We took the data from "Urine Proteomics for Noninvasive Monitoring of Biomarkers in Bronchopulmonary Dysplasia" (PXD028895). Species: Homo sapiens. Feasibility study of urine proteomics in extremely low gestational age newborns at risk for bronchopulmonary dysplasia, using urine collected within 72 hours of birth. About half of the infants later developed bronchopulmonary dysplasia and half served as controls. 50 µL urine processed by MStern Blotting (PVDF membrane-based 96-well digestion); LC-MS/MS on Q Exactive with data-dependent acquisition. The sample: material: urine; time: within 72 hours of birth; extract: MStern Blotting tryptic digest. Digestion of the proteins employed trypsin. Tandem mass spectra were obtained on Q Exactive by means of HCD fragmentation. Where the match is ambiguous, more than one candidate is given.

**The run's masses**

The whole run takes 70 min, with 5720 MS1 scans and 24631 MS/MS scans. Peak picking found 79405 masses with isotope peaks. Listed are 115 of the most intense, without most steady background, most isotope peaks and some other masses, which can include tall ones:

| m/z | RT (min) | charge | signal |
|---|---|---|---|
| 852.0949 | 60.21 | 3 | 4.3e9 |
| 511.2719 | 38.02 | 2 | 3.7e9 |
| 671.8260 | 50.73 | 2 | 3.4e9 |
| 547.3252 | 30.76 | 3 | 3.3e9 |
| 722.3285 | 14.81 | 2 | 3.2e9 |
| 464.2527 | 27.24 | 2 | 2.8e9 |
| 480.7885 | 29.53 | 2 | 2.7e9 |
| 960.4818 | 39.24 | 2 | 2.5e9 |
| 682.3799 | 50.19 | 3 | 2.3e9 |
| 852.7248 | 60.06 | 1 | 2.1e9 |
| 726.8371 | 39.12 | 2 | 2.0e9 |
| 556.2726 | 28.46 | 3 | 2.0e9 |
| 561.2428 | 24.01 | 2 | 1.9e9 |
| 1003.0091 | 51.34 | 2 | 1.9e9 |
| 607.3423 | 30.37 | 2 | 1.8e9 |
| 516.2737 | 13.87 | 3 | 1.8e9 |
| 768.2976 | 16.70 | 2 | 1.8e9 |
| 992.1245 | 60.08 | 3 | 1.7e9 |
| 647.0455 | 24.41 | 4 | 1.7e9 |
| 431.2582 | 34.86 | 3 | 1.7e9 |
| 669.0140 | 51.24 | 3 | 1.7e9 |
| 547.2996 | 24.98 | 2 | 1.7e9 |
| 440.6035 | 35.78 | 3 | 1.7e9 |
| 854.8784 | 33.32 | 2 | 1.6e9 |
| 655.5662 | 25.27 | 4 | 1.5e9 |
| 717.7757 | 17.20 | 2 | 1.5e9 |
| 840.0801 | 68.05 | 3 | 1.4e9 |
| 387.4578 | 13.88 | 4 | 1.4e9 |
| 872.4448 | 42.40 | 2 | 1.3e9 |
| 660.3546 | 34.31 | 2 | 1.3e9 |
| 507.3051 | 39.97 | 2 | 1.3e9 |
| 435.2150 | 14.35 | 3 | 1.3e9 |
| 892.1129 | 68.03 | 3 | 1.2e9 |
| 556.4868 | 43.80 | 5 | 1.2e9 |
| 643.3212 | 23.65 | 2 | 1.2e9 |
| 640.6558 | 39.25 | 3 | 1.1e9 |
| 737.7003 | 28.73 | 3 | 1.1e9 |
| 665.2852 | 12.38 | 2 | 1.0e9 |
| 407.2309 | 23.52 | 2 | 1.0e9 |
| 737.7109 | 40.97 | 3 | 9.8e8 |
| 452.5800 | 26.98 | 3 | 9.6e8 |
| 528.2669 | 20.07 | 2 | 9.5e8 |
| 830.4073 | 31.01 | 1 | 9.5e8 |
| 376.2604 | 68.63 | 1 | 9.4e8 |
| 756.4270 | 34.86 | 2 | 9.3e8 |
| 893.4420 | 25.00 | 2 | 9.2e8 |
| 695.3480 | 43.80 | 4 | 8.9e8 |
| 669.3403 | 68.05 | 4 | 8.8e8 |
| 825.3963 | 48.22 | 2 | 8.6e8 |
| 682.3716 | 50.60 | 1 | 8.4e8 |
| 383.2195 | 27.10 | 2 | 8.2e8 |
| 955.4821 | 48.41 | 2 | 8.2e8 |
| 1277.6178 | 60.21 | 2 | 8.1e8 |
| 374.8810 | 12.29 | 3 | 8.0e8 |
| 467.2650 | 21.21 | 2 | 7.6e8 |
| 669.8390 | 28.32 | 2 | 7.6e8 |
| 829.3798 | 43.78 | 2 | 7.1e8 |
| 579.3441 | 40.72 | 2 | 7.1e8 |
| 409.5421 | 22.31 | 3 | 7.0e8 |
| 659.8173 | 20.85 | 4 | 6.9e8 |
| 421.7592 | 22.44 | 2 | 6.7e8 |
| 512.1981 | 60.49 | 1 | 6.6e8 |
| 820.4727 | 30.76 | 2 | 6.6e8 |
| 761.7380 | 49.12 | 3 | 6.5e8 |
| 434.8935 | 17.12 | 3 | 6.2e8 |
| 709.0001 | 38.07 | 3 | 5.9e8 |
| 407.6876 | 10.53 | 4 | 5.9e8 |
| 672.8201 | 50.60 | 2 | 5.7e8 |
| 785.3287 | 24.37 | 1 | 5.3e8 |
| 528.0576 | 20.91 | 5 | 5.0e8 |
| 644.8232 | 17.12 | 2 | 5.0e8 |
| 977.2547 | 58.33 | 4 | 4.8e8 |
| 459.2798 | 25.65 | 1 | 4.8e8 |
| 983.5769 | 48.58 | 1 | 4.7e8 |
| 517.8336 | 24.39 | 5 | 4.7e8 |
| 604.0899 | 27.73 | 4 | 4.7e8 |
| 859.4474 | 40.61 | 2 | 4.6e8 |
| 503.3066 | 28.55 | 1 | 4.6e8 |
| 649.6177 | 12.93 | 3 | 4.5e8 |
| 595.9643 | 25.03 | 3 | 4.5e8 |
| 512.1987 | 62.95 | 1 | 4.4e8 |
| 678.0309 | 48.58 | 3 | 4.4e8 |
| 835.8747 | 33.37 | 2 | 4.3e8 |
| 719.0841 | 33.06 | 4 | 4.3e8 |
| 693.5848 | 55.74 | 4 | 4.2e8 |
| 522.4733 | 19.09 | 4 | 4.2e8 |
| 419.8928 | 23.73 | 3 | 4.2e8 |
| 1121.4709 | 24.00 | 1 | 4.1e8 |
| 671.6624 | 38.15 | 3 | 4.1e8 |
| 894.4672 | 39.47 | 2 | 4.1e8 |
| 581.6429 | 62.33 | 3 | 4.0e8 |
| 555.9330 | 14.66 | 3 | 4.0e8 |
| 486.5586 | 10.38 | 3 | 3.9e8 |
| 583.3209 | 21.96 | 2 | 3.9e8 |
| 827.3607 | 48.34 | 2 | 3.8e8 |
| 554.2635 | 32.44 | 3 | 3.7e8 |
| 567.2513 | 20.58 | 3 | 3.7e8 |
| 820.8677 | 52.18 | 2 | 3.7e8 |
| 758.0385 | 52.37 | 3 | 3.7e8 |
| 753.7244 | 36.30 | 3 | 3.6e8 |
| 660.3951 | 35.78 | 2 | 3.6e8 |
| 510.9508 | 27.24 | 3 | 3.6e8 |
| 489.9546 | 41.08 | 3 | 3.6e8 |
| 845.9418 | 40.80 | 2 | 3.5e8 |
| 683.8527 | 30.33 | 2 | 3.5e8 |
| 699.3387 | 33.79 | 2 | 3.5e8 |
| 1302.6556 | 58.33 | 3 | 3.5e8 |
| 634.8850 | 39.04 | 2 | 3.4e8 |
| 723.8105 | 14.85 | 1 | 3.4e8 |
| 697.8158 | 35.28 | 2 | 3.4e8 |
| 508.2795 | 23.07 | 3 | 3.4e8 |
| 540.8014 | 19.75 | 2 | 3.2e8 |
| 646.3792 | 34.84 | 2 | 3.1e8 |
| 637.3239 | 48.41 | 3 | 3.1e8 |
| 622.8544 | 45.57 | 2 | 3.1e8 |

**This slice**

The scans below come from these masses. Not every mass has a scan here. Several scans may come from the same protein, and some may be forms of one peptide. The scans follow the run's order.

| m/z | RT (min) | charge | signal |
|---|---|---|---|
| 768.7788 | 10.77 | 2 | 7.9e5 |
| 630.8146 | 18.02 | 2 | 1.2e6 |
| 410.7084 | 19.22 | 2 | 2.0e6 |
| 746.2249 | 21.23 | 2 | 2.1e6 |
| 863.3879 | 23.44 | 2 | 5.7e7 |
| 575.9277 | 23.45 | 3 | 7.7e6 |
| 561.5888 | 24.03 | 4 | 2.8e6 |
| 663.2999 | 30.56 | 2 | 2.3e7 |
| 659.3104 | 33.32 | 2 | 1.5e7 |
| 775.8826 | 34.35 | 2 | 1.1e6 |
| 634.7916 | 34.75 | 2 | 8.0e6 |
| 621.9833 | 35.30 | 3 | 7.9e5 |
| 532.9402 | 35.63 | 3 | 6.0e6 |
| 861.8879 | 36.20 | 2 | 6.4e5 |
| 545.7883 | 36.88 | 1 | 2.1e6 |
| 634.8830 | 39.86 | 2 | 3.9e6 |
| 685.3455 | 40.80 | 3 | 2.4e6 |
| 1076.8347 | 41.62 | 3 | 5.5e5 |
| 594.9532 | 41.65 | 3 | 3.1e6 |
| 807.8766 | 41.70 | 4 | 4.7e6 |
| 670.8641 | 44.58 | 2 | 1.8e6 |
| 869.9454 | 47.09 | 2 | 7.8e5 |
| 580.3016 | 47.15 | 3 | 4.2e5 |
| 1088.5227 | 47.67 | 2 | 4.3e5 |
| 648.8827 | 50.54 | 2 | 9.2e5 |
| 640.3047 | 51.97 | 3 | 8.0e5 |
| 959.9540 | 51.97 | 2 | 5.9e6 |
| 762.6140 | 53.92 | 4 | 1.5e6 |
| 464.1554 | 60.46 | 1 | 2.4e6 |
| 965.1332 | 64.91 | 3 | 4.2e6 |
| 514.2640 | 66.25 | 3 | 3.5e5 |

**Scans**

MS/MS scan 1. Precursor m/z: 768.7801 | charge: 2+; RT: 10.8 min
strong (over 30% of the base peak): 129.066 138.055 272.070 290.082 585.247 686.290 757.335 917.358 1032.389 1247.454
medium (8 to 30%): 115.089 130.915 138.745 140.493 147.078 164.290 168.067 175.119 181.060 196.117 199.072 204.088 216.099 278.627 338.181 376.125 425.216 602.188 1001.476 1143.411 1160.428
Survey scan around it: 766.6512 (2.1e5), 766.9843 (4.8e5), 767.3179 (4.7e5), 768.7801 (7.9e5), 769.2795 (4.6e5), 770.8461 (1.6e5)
Explained peaks: {"175.119": "y1 +R", "338.181": "y2 +Y", "425.216": "y3 +S", "585.247": "y4 +C(+57.02)", "686.290": "y5 +T", "757.335": "y6 +A", "917.358": "y7 +C(+57.02)", "1032.389": "y8 +D", "1160.428": "y9 +Q", "1247.454": "y10 +S", "290.082": "b2 +EC(+57.02)", "1143.411": "y9-NH3", "272.070": "b2-H2O", "602.188": "b5-H2O", "216.099": "int. SQ"}
ID: EC(+57.02)SQDC(+57.02)ATC(+57.02)SYR [0.99]

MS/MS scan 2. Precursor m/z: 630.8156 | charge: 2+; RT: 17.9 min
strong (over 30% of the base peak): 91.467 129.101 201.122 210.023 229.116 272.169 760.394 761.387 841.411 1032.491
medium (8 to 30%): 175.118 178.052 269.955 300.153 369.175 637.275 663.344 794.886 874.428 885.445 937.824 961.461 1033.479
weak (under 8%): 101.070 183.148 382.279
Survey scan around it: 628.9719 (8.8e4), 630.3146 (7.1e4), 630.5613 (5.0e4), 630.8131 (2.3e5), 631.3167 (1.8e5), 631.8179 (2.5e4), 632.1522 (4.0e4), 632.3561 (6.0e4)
Explained peaks: {"175.118": "y1 +R", "272.169": "y2 +P", "663.344": "y5 +YVE", "760.394": "y6 +P", "874.428": "y7 +N", "961.461": "y8 +S", "1032.491": "y9 +A", "229.116": "b2 +VE", "300.153": "b3 +A", "369.175": "b4-H2O", "201.122": "a2"}
ID: VEASNPYVEPR [0.99]

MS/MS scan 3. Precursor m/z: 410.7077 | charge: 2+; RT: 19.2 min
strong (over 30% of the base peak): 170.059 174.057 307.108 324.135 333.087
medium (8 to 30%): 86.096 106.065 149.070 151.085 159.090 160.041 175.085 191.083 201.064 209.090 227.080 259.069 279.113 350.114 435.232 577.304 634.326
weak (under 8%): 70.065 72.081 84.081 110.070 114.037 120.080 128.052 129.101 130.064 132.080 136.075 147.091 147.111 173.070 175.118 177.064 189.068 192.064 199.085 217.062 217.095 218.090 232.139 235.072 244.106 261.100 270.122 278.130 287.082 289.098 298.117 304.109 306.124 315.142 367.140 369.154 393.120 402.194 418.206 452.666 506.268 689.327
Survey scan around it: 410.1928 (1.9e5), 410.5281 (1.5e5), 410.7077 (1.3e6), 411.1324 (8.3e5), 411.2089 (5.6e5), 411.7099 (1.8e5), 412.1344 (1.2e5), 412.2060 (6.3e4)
Explained peaks: {"175.118": "y1 +R", "435.232": "y3 +PY", "506.268": "y4 +A", "577.304": "y5 +A", "634.326": "y6 +G", "244.106": "b2 +WG", "315.142": "b3 +A", "418.206": "y3-NH3", "402.194": "prec-NH3^2+", "70.065": "imm(P)", "136.075": "imm(Y)", "159.090": "imm(W)"}
ID: WGAAPYR [0.99]

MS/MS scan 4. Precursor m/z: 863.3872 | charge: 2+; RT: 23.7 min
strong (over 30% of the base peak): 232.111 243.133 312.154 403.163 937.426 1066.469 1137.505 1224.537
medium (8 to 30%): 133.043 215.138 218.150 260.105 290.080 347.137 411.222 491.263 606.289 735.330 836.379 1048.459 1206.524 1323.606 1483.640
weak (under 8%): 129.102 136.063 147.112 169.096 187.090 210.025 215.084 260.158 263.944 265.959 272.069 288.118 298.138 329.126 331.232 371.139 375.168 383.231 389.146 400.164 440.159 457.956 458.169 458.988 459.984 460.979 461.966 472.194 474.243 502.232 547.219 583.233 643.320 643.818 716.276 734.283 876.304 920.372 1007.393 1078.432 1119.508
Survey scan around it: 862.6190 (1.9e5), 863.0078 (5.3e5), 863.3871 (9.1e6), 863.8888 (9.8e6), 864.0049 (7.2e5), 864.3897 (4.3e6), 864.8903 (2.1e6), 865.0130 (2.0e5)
Explained peaks: {"147.112": "y1 +K", "218.150": "y2 +A", "331.232": "y3 +I", "491.263": "y4 +C(+57.02)", "606.289": "y5 +D", "735.330": "y6 +E", "836.379": "y7 +T", "937.426": "y8 +T", "1066.469": "y9 +E", "1137.505": "y10 +A", "1224.537": "y11 +S", "1323.606": "y12 +V", "1483.640": "y13 +C(+57.02)", "243.133": "b2 +IE", "403.163": "b3 +C(+57.02)", "502.232": "b4 +V", "129.102": "y1-H2O", "1048.459": "y9-H2O", "1206.524": "y11-H2O", "215.138": "a2", "375.168": "a3", "232.111": "int. C(+57.02)V-CO", "260.105": "int. C(+57.02)V", "272.069": "int. EC(+57.02)-H2O", "288.118": "int. SAE", "290.080": "int. EC(+57.02)", "329.126": "int. C(+57.02)VS-H2O", "347.137": "int. C(+57.02)VS", "371.139": "int. EC(+57.02)V-H2O", "389.146": "int. EC(+57.02)V", "133.043": "imm(C(cam))"}
ID: IEC(+57.02)VSAETTEDC(+57.02)IAK [0.99]

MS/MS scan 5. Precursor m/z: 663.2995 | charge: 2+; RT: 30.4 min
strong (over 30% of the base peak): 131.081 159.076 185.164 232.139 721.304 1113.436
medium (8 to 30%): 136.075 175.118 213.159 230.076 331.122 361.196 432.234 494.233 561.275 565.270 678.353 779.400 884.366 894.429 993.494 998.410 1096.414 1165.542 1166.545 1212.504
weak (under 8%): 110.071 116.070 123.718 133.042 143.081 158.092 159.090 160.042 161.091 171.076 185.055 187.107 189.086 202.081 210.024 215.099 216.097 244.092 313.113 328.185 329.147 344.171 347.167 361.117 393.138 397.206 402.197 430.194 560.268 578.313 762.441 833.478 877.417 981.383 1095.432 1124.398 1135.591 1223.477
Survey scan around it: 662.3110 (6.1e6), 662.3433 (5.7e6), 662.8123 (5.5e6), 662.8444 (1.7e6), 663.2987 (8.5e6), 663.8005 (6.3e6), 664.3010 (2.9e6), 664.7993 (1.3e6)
Explained peaks: {"175.118": "y1 +R", "361.196": "y2 +W", "432.234": "y3 +A", "561.275": "y4 +E", "721.304": "y5 +C(+57.02)", "884.366": "y6 +Y", "998.410": "y7 +N", "1113.436": "y8 +D", "1212.504": "y9 +V", "213.159": "b2 +LV", "328.185": "b3 +D", "158.092": "y1-NH3", "344.171": "y2-NH3", "981.383": "y7-NH3", "1095.432": "y8-H2O", "1096.414": "y8-NH3", "185.164": "a2", "187.107": "int. VD-CO", "202.081": "int. DN-CO", "215.099": "int. VD", "230.076": "int. DN", "361.117": "int. C(+57.02)EA", "393.138": "int. DNY", "133.042": "imm(C(cam))", "136.075": "imm(Y)", "159.090": "imm(W)"}
ID: LVDNYC(+57.02)EAWR [0.99]
Another precursor seems to contribute: SAGDVDTLAFDGR [z=2] - b2 159.076, b3 216.097, y2 232.139, b4 331.122, y3 347.167, b5 430.194, y4 494.233, y5 565.270, y6 678.353, y7 779.400, y8 894.429, y9 993.494, y11 1165.542

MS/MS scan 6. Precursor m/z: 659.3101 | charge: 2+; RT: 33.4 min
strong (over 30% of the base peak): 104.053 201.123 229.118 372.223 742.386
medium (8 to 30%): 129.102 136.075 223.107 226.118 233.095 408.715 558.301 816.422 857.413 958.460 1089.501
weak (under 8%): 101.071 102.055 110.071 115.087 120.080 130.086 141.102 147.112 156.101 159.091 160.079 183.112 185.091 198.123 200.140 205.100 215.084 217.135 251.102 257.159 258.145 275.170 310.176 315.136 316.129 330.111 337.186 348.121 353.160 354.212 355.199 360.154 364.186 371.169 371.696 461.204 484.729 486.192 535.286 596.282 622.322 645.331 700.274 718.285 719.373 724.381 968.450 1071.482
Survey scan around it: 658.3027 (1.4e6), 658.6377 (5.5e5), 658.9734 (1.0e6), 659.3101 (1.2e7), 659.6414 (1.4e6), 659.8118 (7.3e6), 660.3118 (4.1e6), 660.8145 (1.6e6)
Explained peaks: {"147.112": "y1 +K", "275.170": "y2 +Q", "372.223": "y3 +P", "558.301": "y4 +W", "645.331": "y5 +S", "742.386": "y6 +P", "371.696": "y6^2+", "857.413": "y7 +D", "958.460": "y8 +T", "1089.501": "y9 +M", "229.118": "b2 +DI", "360.154": "b3 +M", "461.204": "b4 +T", "129.102": "y1-H2O", "130.086": "y1-NH3", "257.159": "y2-H2O", "258.145": "y2-NH3", "354.212": "y3-H2O", "355.199": "y3-NH3", "724.381": "y6-H2O", "1071.482": "y9-H2O", "201.123": "a2", "185.091": "int. PS", "198.123": "int. PQ-CO", "205.100": "int. MT-CO", "215.084": "int. MT-H2O", "226.118": "int. PQ", "233.095": "int. MT", "330.111": "int. MTD-H2O", "348.121": "int. MTD", "353.160": "int. PSW-H2O", "371.169": "int. PSW", "596.282": "int. PSWPQ", "101.071": "imm(Q)", "104.053": "imm(M)", "159.091": "imm(W)"}
ID: DIMTDPSWPQK [0.99]

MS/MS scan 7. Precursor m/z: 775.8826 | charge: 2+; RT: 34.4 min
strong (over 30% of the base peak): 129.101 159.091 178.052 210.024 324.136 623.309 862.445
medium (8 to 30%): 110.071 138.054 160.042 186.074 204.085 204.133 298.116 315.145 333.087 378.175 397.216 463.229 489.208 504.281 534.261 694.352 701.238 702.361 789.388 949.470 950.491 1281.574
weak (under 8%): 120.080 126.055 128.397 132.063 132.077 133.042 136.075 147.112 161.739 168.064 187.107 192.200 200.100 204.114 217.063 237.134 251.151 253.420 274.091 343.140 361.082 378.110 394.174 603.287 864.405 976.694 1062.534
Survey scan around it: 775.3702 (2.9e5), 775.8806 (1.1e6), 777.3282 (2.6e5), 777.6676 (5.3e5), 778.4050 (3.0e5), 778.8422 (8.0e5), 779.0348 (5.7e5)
Explained peaks: {"397.216": "y4", "623.309": "y6 +PE", "694.352": "y7 +A", "862.445": "y9 +PA", "949.470": "y10 +S", "489.208": "b4", "343.140": "b3-H2O", "463.229": "int. PEHV", "603.287": "int. PAAPEH", "110.071": "imm(H)", "159.091": "imm(W)"}
ID: SSWQLSPAAPEHVAA [0.90]

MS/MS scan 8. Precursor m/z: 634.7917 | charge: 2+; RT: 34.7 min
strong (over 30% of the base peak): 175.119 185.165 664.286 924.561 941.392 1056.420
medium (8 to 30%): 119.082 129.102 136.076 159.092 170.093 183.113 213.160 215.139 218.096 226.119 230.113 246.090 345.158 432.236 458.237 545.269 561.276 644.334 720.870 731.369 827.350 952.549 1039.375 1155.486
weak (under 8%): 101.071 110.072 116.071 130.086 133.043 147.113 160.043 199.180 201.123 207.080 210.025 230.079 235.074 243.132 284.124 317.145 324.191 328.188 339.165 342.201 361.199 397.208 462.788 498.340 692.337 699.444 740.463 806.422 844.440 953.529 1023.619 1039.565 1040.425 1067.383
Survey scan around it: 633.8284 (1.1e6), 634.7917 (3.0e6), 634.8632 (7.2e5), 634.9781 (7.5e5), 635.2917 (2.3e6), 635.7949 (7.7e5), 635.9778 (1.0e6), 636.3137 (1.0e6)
Against scan 5, the neutral mass is about 57.02 Da lighter. Shared peaks include scan 5's b2, b3, y1, y2, y3 and y4. Moved by the same mass: that scan's y5 to 664.286, y6 to 827.350, y7 to 941.392, y8 to 1056.420, y9 to 1155.486.
Explained peaks: {"175.119": "y1 +R", "361.199": "y2 +W", "432.236": "y3 +A", "561.276": "y4 +E", "664.286": "y5 +C", "827.350": "y6 +Y", "941.392": "y7 +N", "1056.420": "y8 +D", "1155.486": "y9 +V", "213.160": "b2 +LV", "328.188": "b3 +D", "185.165": "a2", "230.079": "int. DN", "136.076": "imm(Y)", "159.092": "imm(W)"}
ID: LVDNYCEAWR [0.99]

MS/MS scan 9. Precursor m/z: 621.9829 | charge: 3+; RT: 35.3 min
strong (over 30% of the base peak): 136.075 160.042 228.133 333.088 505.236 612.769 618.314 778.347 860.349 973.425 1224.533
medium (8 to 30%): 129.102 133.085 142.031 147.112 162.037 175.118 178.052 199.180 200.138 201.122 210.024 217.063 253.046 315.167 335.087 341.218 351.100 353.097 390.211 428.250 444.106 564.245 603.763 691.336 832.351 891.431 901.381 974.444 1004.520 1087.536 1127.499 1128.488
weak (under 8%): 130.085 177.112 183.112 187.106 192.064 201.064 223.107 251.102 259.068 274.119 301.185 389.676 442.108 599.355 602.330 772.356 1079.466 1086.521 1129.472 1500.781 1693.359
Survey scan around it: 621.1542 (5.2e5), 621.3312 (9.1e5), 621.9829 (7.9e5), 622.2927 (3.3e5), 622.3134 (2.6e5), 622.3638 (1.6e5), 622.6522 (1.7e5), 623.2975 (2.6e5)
Explained peaks: {"147.112": "y1 +K", "772.356": "y6", "901.381": "y7 +E", "1127.499": "y9 +PE", "564.245": "y9^2+", "1224.533": "y10 +P", "612.769": "y10^2+", "187.106": "b2 +VS", "129.102": "y1-H2O", "130.085": "y1-NH3", "603.763": "y10-H2O^2+"}
ID: VSLNILPPEEEEETHK [0.90]

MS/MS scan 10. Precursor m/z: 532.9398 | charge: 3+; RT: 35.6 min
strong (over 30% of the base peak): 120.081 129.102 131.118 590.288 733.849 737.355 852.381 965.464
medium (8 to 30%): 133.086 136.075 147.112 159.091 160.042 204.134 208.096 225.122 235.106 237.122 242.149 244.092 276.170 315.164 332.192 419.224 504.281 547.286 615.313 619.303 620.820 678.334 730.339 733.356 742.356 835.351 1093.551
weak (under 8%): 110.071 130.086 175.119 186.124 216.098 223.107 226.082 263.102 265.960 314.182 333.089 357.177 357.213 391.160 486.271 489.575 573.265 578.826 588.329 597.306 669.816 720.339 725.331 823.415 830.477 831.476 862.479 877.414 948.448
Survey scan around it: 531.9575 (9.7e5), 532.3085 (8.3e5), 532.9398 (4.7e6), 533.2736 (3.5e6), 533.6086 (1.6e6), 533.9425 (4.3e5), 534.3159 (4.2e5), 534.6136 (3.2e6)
Explained peaks: {"147.112": "y1 +K", "204.134": "y2 +G", "332.192": "y3 +Q", "419.224": "y4 +S", "590.288": "y6 +GN", "737.355": "y7 +F", "852.381": "y8 +D", "965.464": "y9 +L", "1093.551": "y10 +K", "547.286": "y10^2+", "620.820": "y11^2+ +F", "678.334": "y12^2+ +D", "742.356": "y13^2+ +Q", "242.149": "b2 +LQ", "357.177": "b3 +D", "129.102": "y1-H2O", "130.086": "y1-NH3", "186.124": "y2-H2O", "314.182": "y3-H2O", "315.164": "y3-NH3", "573.265": "y6-NH3", "835.351": "y8-NH3", "948.448": "y9-NH3", "669.816": "y12-NH3^2+", "733.356": "y13-H2O^2+", "733.849": "y13-NH3^2+", "225.122": "b2-NH3", "615.313": "b5-NH3", "216.098": "int. SQ", "235.106": "int. DF-CO", "244.092": "int. QD", "263.102": "int. DF", "276.170": "int. FK", "357.213": "int. KLD", "391.160": "int. QDF", "504.281": "int. DFKL", "120.081": "imm(F)"}
ID: LQDFKLDFGNSQGK [0.99]

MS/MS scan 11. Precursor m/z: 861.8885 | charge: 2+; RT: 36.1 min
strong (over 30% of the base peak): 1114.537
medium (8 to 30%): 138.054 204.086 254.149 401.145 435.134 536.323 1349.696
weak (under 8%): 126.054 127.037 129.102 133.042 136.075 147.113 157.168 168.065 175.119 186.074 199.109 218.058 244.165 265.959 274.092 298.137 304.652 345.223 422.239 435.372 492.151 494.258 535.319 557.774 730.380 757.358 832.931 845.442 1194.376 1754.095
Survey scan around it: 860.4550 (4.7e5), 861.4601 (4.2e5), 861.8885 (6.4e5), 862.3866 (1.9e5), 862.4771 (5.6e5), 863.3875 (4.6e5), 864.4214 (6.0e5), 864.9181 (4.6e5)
Explained peaks: nothing assigned
ID: no reliable match

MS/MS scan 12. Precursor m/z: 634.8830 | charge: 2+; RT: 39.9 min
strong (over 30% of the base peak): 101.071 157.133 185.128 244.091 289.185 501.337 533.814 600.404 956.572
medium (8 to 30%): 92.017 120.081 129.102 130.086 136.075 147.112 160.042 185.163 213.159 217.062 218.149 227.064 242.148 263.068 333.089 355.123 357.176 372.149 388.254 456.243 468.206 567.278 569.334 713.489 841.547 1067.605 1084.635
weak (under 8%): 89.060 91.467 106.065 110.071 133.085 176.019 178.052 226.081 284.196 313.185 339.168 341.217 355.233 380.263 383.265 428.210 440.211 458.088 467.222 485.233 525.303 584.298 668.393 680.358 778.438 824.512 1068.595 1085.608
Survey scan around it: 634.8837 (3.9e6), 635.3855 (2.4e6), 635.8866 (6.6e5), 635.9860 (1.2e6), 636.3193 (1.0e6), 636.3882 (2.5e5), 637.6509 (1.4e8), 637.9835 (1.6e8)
Explained peaks: {"147.112": "y1 +K", "218.149": "y2 +A", "289.185": "y3 +A", "388.254": "y4 +V", "501.337": "y5 +L", "600.404": "y6 +V", "713.489": "y7 +L", "841.547": "y8 +Q", "956.572": "y9 +D", "1084.635": "y10 +Q", "185.128": "b2 +AL", "313.185": "b3 +Q", "428.210": "b4 +D", "129.102": "y1-H2O", "130.086": "y1-NH3", "824.512": "y8-NH3", "1067.605": "y10-NH3", "533.814": "y10-H2O^2+", "157.133": "a2", "185.163": "int. LV-CO", "213.159": "int. LV", "242.148": "int. LQ", "244.091": "int. QD", "284.196": "int. LVA", "341.217": "int. QLV", "355.233": "int. LVAA", "357.176": "int. LQD", "372.149": "int. QDQ", "383.265": "int. VLVA", "456.243": "int. DQLV", "485.233": "int. LQDQ", "101.071": "imm(Q)"}
ID: ALQDQLVLVAAK [0.99]

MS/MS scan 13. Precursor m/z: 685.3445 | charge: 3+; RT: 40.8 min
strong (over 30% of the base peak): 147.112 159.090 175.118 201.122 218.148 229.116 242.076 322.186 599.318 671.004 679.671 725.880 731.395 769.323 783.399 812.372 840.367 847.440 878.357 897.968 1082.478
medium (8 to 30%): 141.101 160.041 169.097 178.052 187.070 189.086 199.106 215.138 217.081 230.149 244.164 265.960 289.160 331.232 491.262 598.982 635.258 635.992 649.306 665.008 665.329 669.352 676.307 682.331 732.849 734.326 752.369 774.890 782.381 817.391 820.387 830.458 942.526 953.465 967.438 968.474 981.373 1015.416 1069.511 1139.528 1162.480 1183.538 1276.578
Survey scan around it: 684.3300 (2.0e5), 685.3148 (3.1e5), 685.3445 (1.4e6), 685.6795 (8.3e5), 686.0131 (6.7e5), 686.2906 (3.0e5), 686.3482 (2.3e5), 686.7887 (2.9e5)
Explained peaks: {"147.112": "y1 +K", "218.148": "y2 +A", "331.232": "y3 +L", "491.262": "y4 +C(+57.02)", "669.352": "y11^2+", "725.880": "y12^2+ +L", "783.399": "y13^2+ +D", "847.440": "y14^2+ +K", "897.968": "y15^2+ +T", "598.982": "y15^3+", "682.331": "b11^2+", "732.849": "b12^2+ +T", "782.381": "b13^2+ +V", "201.122": "y2-NH3", "774.890": "y13-NH3^2+", "242.076": "b2-H2O", "679.671": "prec-NH3^3+", "599.318": "y15^3+ isotope"}
ID: (+43.01)-SETKDLLFRDDTVC(+57.02)LAK [0.85]

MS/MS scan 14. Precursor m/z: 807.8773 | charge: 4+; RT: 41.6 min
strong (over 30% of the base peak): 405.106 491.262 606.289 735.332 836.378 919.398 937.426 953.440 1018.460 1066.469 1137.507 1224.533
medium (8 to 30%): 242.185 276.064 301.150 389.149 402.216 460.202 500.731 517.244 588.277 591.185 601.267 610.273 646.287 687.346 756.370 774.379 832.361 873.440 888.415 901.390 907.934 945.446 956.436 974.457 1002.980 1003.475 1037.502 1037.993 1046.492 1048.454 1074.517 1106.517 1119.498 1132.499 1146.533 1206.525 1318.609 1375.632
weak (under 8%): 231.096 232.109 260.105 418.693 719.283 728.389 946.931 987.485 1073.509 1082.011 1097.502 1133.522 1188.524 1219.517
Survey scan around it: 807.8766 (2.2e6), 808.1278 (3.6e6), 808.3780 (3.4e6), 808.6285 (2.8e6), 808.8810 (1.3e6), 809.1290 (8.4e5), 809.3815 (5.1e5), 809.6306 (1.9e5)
Relative to scan 4, the neutral mass is about 1502.72 Da heavier. Shared peaks include scan 4's y4, y5, y6, y7, y8, y9, y10 and y11.
Explained peaks: {"491.262": "y4", "606.289": "y5 +D", "735.332": "y6 +E", "836.378": "y7 +T", "418.693": "y7^2+", "937.426": "y8 +T", "1066.469": "y9 +E", "1137.507": "y10 +A", "1224.533": "y11 +S", "242.185": "b2 +LK", "402.216": "b3 +C(+57.02)", "517.244": "b4 +D", "646.287": "b5 +E", "832.361": "b6 +W", "919.398": "b7 +S", "460.202": "b7^2+", "1018.460": "b8 +V", "1132.499": "b9 +N", "610.273": "b10^2+ +S", "1318.609": "b11 +V", "1375.632": "b12 +G", "953.440": "b16^2+", "1002.980": "b17^2+ +V", "1046.492": "b18^2+ +S", "1082.011": "b19^2+ +A", "1146.533": "b20^2+ +E", "588.277": "y5-H2O", "1048.454": "y9-H2O", "1119.498": "y10-H2O", "1206.525": "y11-H2O", "946.931": "y17-H2O^2+", "1097.502": "y20-NH3^2+", "901.390": "b7-H2O", "500.731": "b8-H2O^2+", "601.267": "b10-H2O^2+", "1037.993": "b18-NH3^2+", "1073.509": "b19-NH3^2+", "231.096": "int. ET", "232.109": "int. C(+57.02)V-CO", "260.105": "int. C(+57.02)V", "276.064": "int. C(+57.02)D", "301.150": "int. SVN", "389.149": "int. EC(+57.02)V", "405.106": "int. C(+57.02)DE", "591.185": "int. C(+57.02)DEW", "1003.475": "b17^2+ isotope"}
ID: LKC(+57.02)DEWSVNSVGKIEC(+57.02)VSAETTEDC(+57.02)IAK [0.99]

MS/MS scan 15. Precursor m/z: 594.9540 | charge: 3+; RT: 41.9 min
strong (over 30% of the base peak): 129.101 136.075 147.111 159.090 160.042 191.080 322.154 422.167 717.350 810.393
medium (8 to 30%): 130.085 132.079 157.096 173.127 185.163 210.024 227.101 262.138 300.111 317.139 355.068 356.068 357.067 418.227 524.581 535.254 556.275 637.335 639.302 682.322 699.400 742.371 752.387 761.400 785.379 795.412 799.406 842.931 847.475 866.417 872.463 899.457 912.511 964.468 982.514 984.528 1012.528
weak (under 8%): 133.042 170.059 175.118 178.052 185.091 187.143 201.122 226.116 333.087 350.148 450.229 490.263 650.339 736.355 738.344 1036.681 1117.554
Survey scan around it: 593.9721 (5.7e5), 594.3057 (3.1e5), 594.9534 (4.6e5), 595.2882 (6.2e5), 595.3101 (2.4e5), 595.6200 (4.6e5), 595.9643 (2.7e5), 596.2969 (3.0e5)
Explained peaks: {"147.111": "y1 +K", "262.138": "y2 +D", "422.167": "y3 +C(+57.02)", "535.254": "y4 +L", "682.322": "y5 +F", "795.412": "y6 +I", "1117.554": "y9 +PPQ", "637.335": "y10^2+ +R", "717.350": "y11^2+ +C(+57.02)", "810.393": "y12^2+ +W", "350.148": "b2 +YW", "129.101": "y1-H2O", "130.085": "y1-NH3", "322.154": "a2", "226.116": "int. PQ", "317.139": "int. C(+57.02)R", "133.042": "imm(C(cam))", "136.075": "imm(Y)", "159.090": "imm(W)"}
ID: YWC(+57.02)RPPQIFLC(+57.02)DK [0.99]

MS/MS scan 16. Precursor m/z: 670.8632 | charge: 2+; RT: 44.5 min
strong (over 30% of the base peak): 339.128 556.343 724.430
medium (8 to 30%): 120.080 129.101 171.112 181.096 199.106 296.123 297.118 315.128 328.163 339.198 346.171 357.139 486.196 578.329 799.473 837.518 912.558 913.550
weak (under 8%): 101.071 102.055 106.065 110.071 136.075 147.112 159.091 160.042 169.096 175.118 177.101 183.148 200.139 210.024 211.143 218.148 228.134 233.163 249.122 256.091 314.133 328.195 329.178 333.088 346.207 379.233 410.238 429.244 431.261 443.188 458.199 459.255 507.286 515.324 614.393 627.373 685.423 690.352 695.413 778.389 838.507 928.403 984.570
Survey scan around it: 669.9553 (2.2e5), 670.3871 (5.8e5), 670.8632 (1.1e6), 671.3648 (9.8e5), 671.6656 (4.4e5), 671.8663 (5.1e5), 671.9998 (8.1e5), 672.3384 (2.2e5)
Explained peaks: {"147.112": "y1 +K", "218.148": "y2 +A", "346.207": "y3 +Q", "556.343": "y5 +PI", "627.373": "y6 +A", "724.430": "y7 +P", "837.518": "y8 +I", "984.570": "y9 +F", "256.091": "b2 +(+43.01)-DP", "357.139": "b3 +T", "129.101": "y1-H2O", "200.139": "y2-H2O", "328.195": "y3-H2O", "329.178": "y3-NH3", "339.128": "b3-H2O", "486.196": "b4-H2O", "169.096": "int. PA", "171.112": "int. PT-CO", "181.096": "int. PT-H2O", "183.148": "int. IP-CO", "199.106": "int. PT", "211.143": "int. IP", "249.122": "int. TF", "328.163": "int. PTF-H2O", "339.198": "int. PIQ", "346.171": "int. PTF", "379.233": "int. IPAP", "410.238": "int. APIQ", "429.244": "int. FIPA", "459.255": "int. PTFI", "507.286": "int. PAPIQ", "578.329": "int. PAPIQA", "101.071": "imm(Q)", "120.080": "imm(F)"}
ID: (+43.01)-DPTFIPAPIQAK [0.90]

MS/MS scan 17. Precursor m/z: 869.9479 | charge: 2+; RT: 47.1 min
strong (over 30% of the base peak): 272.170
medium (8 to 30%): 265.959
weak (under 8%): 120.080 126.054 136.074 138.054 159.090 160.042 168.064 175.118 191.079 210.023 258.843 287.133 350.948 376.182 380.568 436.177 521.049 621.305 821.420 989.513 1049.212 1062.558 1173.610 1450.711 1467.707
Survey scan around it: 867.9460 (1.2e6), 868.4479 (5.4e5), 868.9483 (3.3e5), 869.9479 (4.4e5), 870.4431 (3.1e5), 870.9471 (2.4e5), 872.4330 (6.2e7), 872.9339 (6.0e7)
Explained peaks: {"175.118": "y1 +R", "272.170": "y2 +P", "621.305": "y5 +HPD", "821.420": "y7 +TV", "1062.558": "y9 +QL", "191.079": "b1 +(+43.01)-F", "436.177": "b4 +TGS", "1467.707": "b13", "120.080": "imm(F)"}
ID: (+43.01)-FTGSLQQLTVHPDPR [0.90]

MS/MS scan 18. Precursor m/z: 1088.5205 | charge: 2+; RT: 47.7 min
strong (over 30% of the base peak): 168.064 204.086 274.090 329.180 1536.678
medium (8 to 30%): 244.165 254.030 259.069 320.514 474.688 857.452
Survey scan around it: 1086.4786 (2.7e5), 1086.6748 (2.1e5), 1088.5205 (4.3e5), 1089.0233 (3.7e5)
Explained peaks: {"244.165": "y2 +PK", "857.452": "y8", "329.180": "b3 +EKA"}
ID: EKAPDVFDWGSSGPLC(+57.02)VSPK [0.60]

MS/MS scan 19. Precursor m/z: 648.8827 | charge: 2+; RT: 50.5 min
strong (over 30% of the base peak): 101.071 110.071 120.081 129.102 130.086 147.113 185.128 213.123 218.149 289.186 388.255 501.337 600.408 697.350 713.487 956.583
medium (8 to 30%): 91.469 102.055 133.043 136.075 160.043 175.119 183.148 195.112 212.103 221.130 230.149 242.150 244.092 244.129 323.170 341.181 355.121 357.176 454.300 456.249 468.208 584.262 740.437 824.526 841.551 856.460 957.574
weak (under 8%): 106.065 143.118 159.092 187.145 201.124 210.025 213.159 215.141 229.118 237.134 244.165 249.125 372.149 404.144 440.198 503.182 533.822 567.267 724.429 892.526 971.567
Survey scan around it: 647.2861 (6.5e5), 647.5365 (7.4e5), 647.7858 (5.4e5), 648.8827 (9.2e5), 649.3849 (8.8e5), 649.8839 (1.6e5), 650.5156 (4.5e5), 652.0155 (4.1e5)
Relative to scan 12, this peptide measures about 28.00 Da heavier. Recurring here: scan 12's y2, y3, y4, y5, y6, y7, y8 and y9. Moved by the same mass: that scan's b2 to 213.123, b3 to 341.181.
Explained peaks: {"147.113": "y1 +K", "218.149": "y2 +A", "289.186": "y3 +A", "388.255": "y4 +V", "501.337": "y5 +L", "600.408": "y6 +V", "713.487": "y7 +L", "841.551": "y8 +Q", "956.583": "y9 +D", "213.123": "b2 +(+27.99)-AL", "341.181": "b3 +Q", "584.262": "b5 +DQ", "697.350": "b6 +L", "129.102": "y1-H2O", "130.086": "y1-NH3", "201.124": "y2-NH3", "824.526": "y8-NH3", "195.112": "b2-H2O", "323.170": "b3-H2O", "185.128": "a2", "213.159": "int. LV", "242.150": "int. LQ", "244.092": "int. QD", "357.176": "int. LQD", "372.149": "int. QDQ", "454.300": "int. QLVL", "101.071": "imm(Q)"}
ID: (+27.99)-ALQDQLVLVAAK [0.80]

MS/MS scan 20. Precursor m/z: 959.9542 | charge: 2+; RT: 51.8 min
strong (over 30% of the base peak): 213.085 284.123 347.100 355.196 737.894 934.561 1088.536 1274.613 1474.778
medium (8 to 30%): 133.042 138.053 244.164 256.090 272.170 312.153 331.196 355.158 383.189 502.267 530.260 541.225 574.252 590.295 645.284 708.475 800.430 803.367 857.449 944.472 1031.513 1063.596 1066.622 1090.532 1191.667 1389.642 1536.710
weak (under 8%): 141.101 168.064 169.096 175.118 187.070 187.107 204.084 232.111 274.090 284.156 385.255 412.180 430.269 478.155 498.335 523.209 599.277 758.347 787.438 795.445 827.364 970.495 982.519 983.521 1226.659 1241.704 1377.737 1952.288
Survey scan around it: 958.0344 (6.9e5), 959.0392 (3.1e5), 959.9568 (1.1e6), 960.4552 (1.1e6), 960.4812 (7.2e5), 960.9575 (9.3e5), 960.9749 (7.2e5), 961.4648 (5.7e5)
Explained peaks: {"244.164": "y2 +PK", "331.196": "y3 +S", "430.269": "y4 +V", "590.295": "y5 +C(+57.02)", "800.430": "y7 +PL", "857.449": "y8 +G", "1031.513": "y10 +SS", "1088.536": "y11 +G", "1274.613": "y12 +W", "1389.642": "y13 +D", "1536.710": "y14 +F", "169.096": "b2 +AP", "284.123": "b3 +D", "383.189": "b4 +V", "530.260": "b5 +F", "645.284": "b6 +D", "141.101": "a2", "355.196": "a4", "502.267": "a5", "312.153": "int. PDV", "133.042": "imm(C(cam))"}
ID: APDVFDWGSSGPLC(+57.02)VSPK [0.99]

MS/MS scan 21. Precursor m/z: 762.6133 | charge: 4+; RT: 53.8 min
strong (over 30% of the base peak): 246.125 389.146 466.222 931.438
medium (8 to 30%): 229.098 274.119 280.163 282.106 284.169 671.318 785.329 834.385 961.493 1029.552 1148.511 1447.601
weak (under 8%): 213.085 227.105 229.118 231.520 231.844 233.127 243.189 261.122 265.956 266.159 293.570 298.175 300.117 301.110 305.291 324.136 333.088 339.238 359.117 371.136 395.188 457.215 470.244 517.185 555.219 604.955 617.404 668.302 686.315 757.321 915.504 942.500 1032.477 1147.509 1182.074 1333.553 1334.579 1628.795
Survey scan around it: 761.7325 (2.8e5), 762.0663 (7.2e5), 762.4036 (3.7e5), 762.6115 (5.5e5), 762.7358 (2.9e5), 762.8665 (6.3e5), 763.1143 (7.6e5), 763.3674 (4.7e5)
Explained peaks: {"284.169": "y2 +HK", "470.244": "y3 +W", "671.318": "y5 +SN", "834.385": "y6 +Y", "931.438": "y7 +P", "466.222": "y7^2+", "1032.477": "y8 +T", "1147.509": "y9 +D", "1333.553": "y11 +GE", "1447.601": "y13 +GG", "274.119": "b2 +C(+57.02)L", "389.146": "b3 +D", "686.315": "b6 +PSL", "266.159": "y2-H2O", "457.215": "y7-H2O^2+", "371.136": "b3-H2O", "555.219": "b5-H2O", "668.302": "b6-H2O", "246.125": "a2", "213.085": "int. DP", "229.118": "int. LD", "233.127": "int. PY-CO", "261.122": "int. PY", "280.163": "int. PSL-H2O", "282.106": "int. DPS-H2O", "298.175": "int. PSL", "300.117": "int. DPS", "301.110": "int. GGGE", "339.238": "int. PLK", "359.117": "int. GGED", "785.329": "int. PYSNWH"}
ID: C(+57.02)LDPSLPLKGFSWVGGGEDTPYSNWHK [0.90]

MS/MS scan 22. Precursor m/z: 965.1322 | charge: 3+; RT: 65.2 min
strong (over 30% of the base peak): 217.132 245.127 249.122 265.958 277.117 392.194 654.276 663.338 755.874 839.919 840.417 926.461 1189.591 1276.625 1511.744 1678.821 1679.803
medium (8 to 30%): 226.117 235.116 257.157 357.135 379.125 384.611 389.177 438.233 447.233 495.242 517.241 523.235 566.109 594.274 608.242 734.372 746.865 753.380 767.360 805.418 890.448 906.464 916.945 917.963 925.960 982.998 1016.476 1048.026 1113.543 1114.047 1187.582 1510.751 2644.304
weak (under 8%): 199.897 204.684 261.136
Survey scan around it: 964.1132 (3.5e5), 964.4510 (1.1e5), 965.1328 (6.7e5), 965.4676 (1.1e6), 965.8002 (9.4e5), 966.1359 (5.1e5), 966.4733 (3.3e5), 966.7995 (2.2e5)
Explained peaks: {"438.233": "y3 +YQK", "663.338": "y5 +PQ", "734.372": "y6 +A", "805.418": "y7 +A", "906.464": "y8 +T", "1189.591": "y10 +PW", "1276.625": "y11 +S", "1510.751": "y13 +PH", "755.874": "y13^2+", "1678.821": "y15 +PA", "839.919": "y15^2+", "890.448": "y16^2+ +T", "925.960": "y17^2+ +A", "1048.026": "y19^2+ +MI", "1113.543": "y20^2+ +M", "277.117": "b2 +FE", "746.865": "y13-H2O^2+", "916.945": "y17-H2O^2+", "249.122": "a2", "217.132": "int. PF-CO", "226.117": "int. PQ", "235.116": "int. PH", "245.127": "int. PF", "389.177": "int. PQY", "392.194": "int. PFF", "517.241": "int. PQYQ", "523.235": "int. PFFM", "654.276": "int. PFFMM", "767.360": "int. PFFMMI", "840.417": "y15^2+ isotope", "926.461": "y17^2+ isotope", "1114.047": "y20^2+ isotope"}
ID: FEPFFMMIATPAPHSPWTAAPQYQK [0.99]

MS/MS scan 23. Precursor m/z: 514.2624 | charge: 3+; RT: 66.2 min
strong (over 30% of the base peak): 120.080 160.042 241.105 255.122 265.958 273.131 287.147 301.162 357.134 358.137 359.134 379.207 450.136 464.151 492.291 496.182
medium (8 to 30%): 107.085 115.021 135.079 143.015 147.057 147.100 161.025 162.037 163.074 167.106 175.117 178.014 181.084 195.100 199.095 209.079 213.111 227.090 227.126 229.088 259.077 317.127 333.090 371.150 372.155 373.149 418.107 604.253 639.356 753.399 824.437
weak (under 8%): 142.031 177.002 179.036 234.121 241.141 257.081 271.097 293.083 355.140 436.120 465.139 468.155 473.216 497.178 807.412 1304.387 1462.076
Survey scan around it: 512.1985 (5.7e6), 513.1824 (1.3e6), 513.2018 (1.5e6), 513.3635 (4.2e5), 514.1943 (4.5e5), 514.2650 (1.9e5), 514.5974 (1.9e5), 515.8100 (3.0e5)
Explained peaks: {"175.117": "y1 +R", "379.207": "y3 +GF", "492.291": "y4 +L", "639.356": "y5 +F", "753.399": "y6 +N", "824.437": "y7 +A", "317.127": "b3 +(+43.01)-AAM", "473.216": "b5 +VG", "604.253": "b6 +M", "807.412": "y7-NH3", "120.080": "imm(F)"}
ID: (+43.01)-AAMVGMLANFLGFR [0.80]

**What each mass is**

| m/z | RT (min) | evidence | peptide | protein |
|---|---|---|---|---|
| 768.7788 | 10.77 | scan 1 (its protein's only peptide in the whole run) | EC(+57.02)SQDC(+57.02)ATC(+57.02)SYR | PENK (rests on one peptide) |
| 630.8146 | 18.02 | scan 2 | VEASNPYVEPR | CDH6 |
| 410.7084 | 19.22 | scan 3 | WGAAPYR | PGLYRP2 |
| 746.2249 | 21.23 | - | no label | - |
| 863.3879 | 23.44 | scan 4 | IEC(+57.02)VSAETTEDC(+57.02)IAK | TF |
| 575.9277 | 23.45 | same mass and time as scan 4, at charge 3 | IEC(+57.02)VSAETTEDC(+57.02)IAK | TF |
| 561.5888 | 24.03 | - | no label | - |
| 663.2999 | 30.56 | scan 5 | LVDNYC(+57.02)EAWR | COL15A1 |
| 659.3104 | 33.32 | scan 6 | DIMTDPSWPQK | COL15A1 |
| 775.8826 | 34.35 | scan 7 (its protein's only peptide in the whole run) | SSWQLSPAAPEHVAA | PNOC (rests on one peptide) |
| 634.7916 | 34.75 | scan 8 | LVDNYCEAWR | COL15A1 |
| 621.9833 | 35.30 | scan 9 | VSLNILPPEEEEETHK | TREML1 |
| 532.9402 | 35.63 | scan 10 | LQDFKLDFGNSQGK | GGCT |
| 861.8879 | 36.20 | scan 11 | no label | - |
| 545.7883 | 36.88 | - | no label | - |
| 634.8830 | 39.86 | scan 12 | ALQDQLVLVAAK | AGT |
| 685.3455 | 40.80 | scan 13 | (+43.01)-SETKDLLFRDDTVC(+57.02)LAK | TF |
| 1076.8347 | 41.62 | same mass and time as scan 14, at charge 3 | LKC(+57.02)DEWSVNSVGKIEC(+57.02)VSAETTEDC(+57.02)IAK | TF |
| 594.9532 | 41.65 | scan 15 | YWC(+57.02)RPPQIFLC(+57.02)DK | CD300A |
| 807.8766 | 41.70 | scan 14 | LKC(+57.02)DEWSVNSVGKIEC(+57.02)VSAETTEDC(+57.02)IAK | TF |
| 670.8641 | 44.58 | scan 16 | (+43.01)-DPTFIPAPIQAK | AGT |
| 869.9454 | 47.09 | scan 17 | (+43.01)-FTGSLQQLTVHPDPR | COL15A1 |
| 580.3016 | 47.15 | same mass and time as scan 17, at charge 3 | (+43.01)-FTGSLQQLTVHPDPR | COL15A1 |
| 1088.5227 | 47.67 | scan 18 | EKAPDVFDWGSSGPLC(+57.02)VSPK (uncertain) | CD93, if the peptide is right |
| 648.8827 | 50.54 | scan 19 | (+27.99)-ALQDQLVLVAAK (uncertain) | AGT, if the peptide is right |
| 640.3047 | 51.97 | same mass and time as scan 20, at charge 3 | APDVFDWGSSGPLC(+57.02)VSPK | CD93 |
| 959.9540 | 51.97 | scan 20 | APDVFDWGSSGPLC(+57.02)VSPK | CD93 |
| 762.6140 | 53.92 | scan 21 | C(+57.02)LDPSLPLKGFSWVGGGEDTPYSNWHK | CD93 |
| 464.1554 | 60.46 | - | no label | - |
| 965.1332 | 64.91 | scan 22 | FEPFFMMIATPAPHSPWTAAPQYQK | GNS |
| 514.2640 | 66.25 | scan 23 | (+43.01)-AAMVGMLANFLGFR (uncertain) | AGT, if the peptide is right |

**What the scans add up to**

- Scans 4, 13 and 14: 3 peptides of Serotransferrin (TF, P02787). These scans cover residues 372-399 and 643-659 of its 698 residues.
- Scans 5, 6, 8 and 17: 3 peptides of Collagen alpha-1(XV) chain (COL15A1, P39059). These scans cover residues 215-229, 1311-1321 and 1334-1343 of its 1388 residues.
- Scans 12 and 16: 2 peptides of Angiotensinogen (AGT, P01019). These scans cover residues 55-66 and 74-85 of its 476 residues. Scans 19 and 23 may belong here too.
- Scans 20 and 21: 2 peptides of Complement component C1q receptor (CD93, Q9NPY3). These scans cover residues 104-130 and 244-261 of its 652 residues. Scan 18 may belong here too.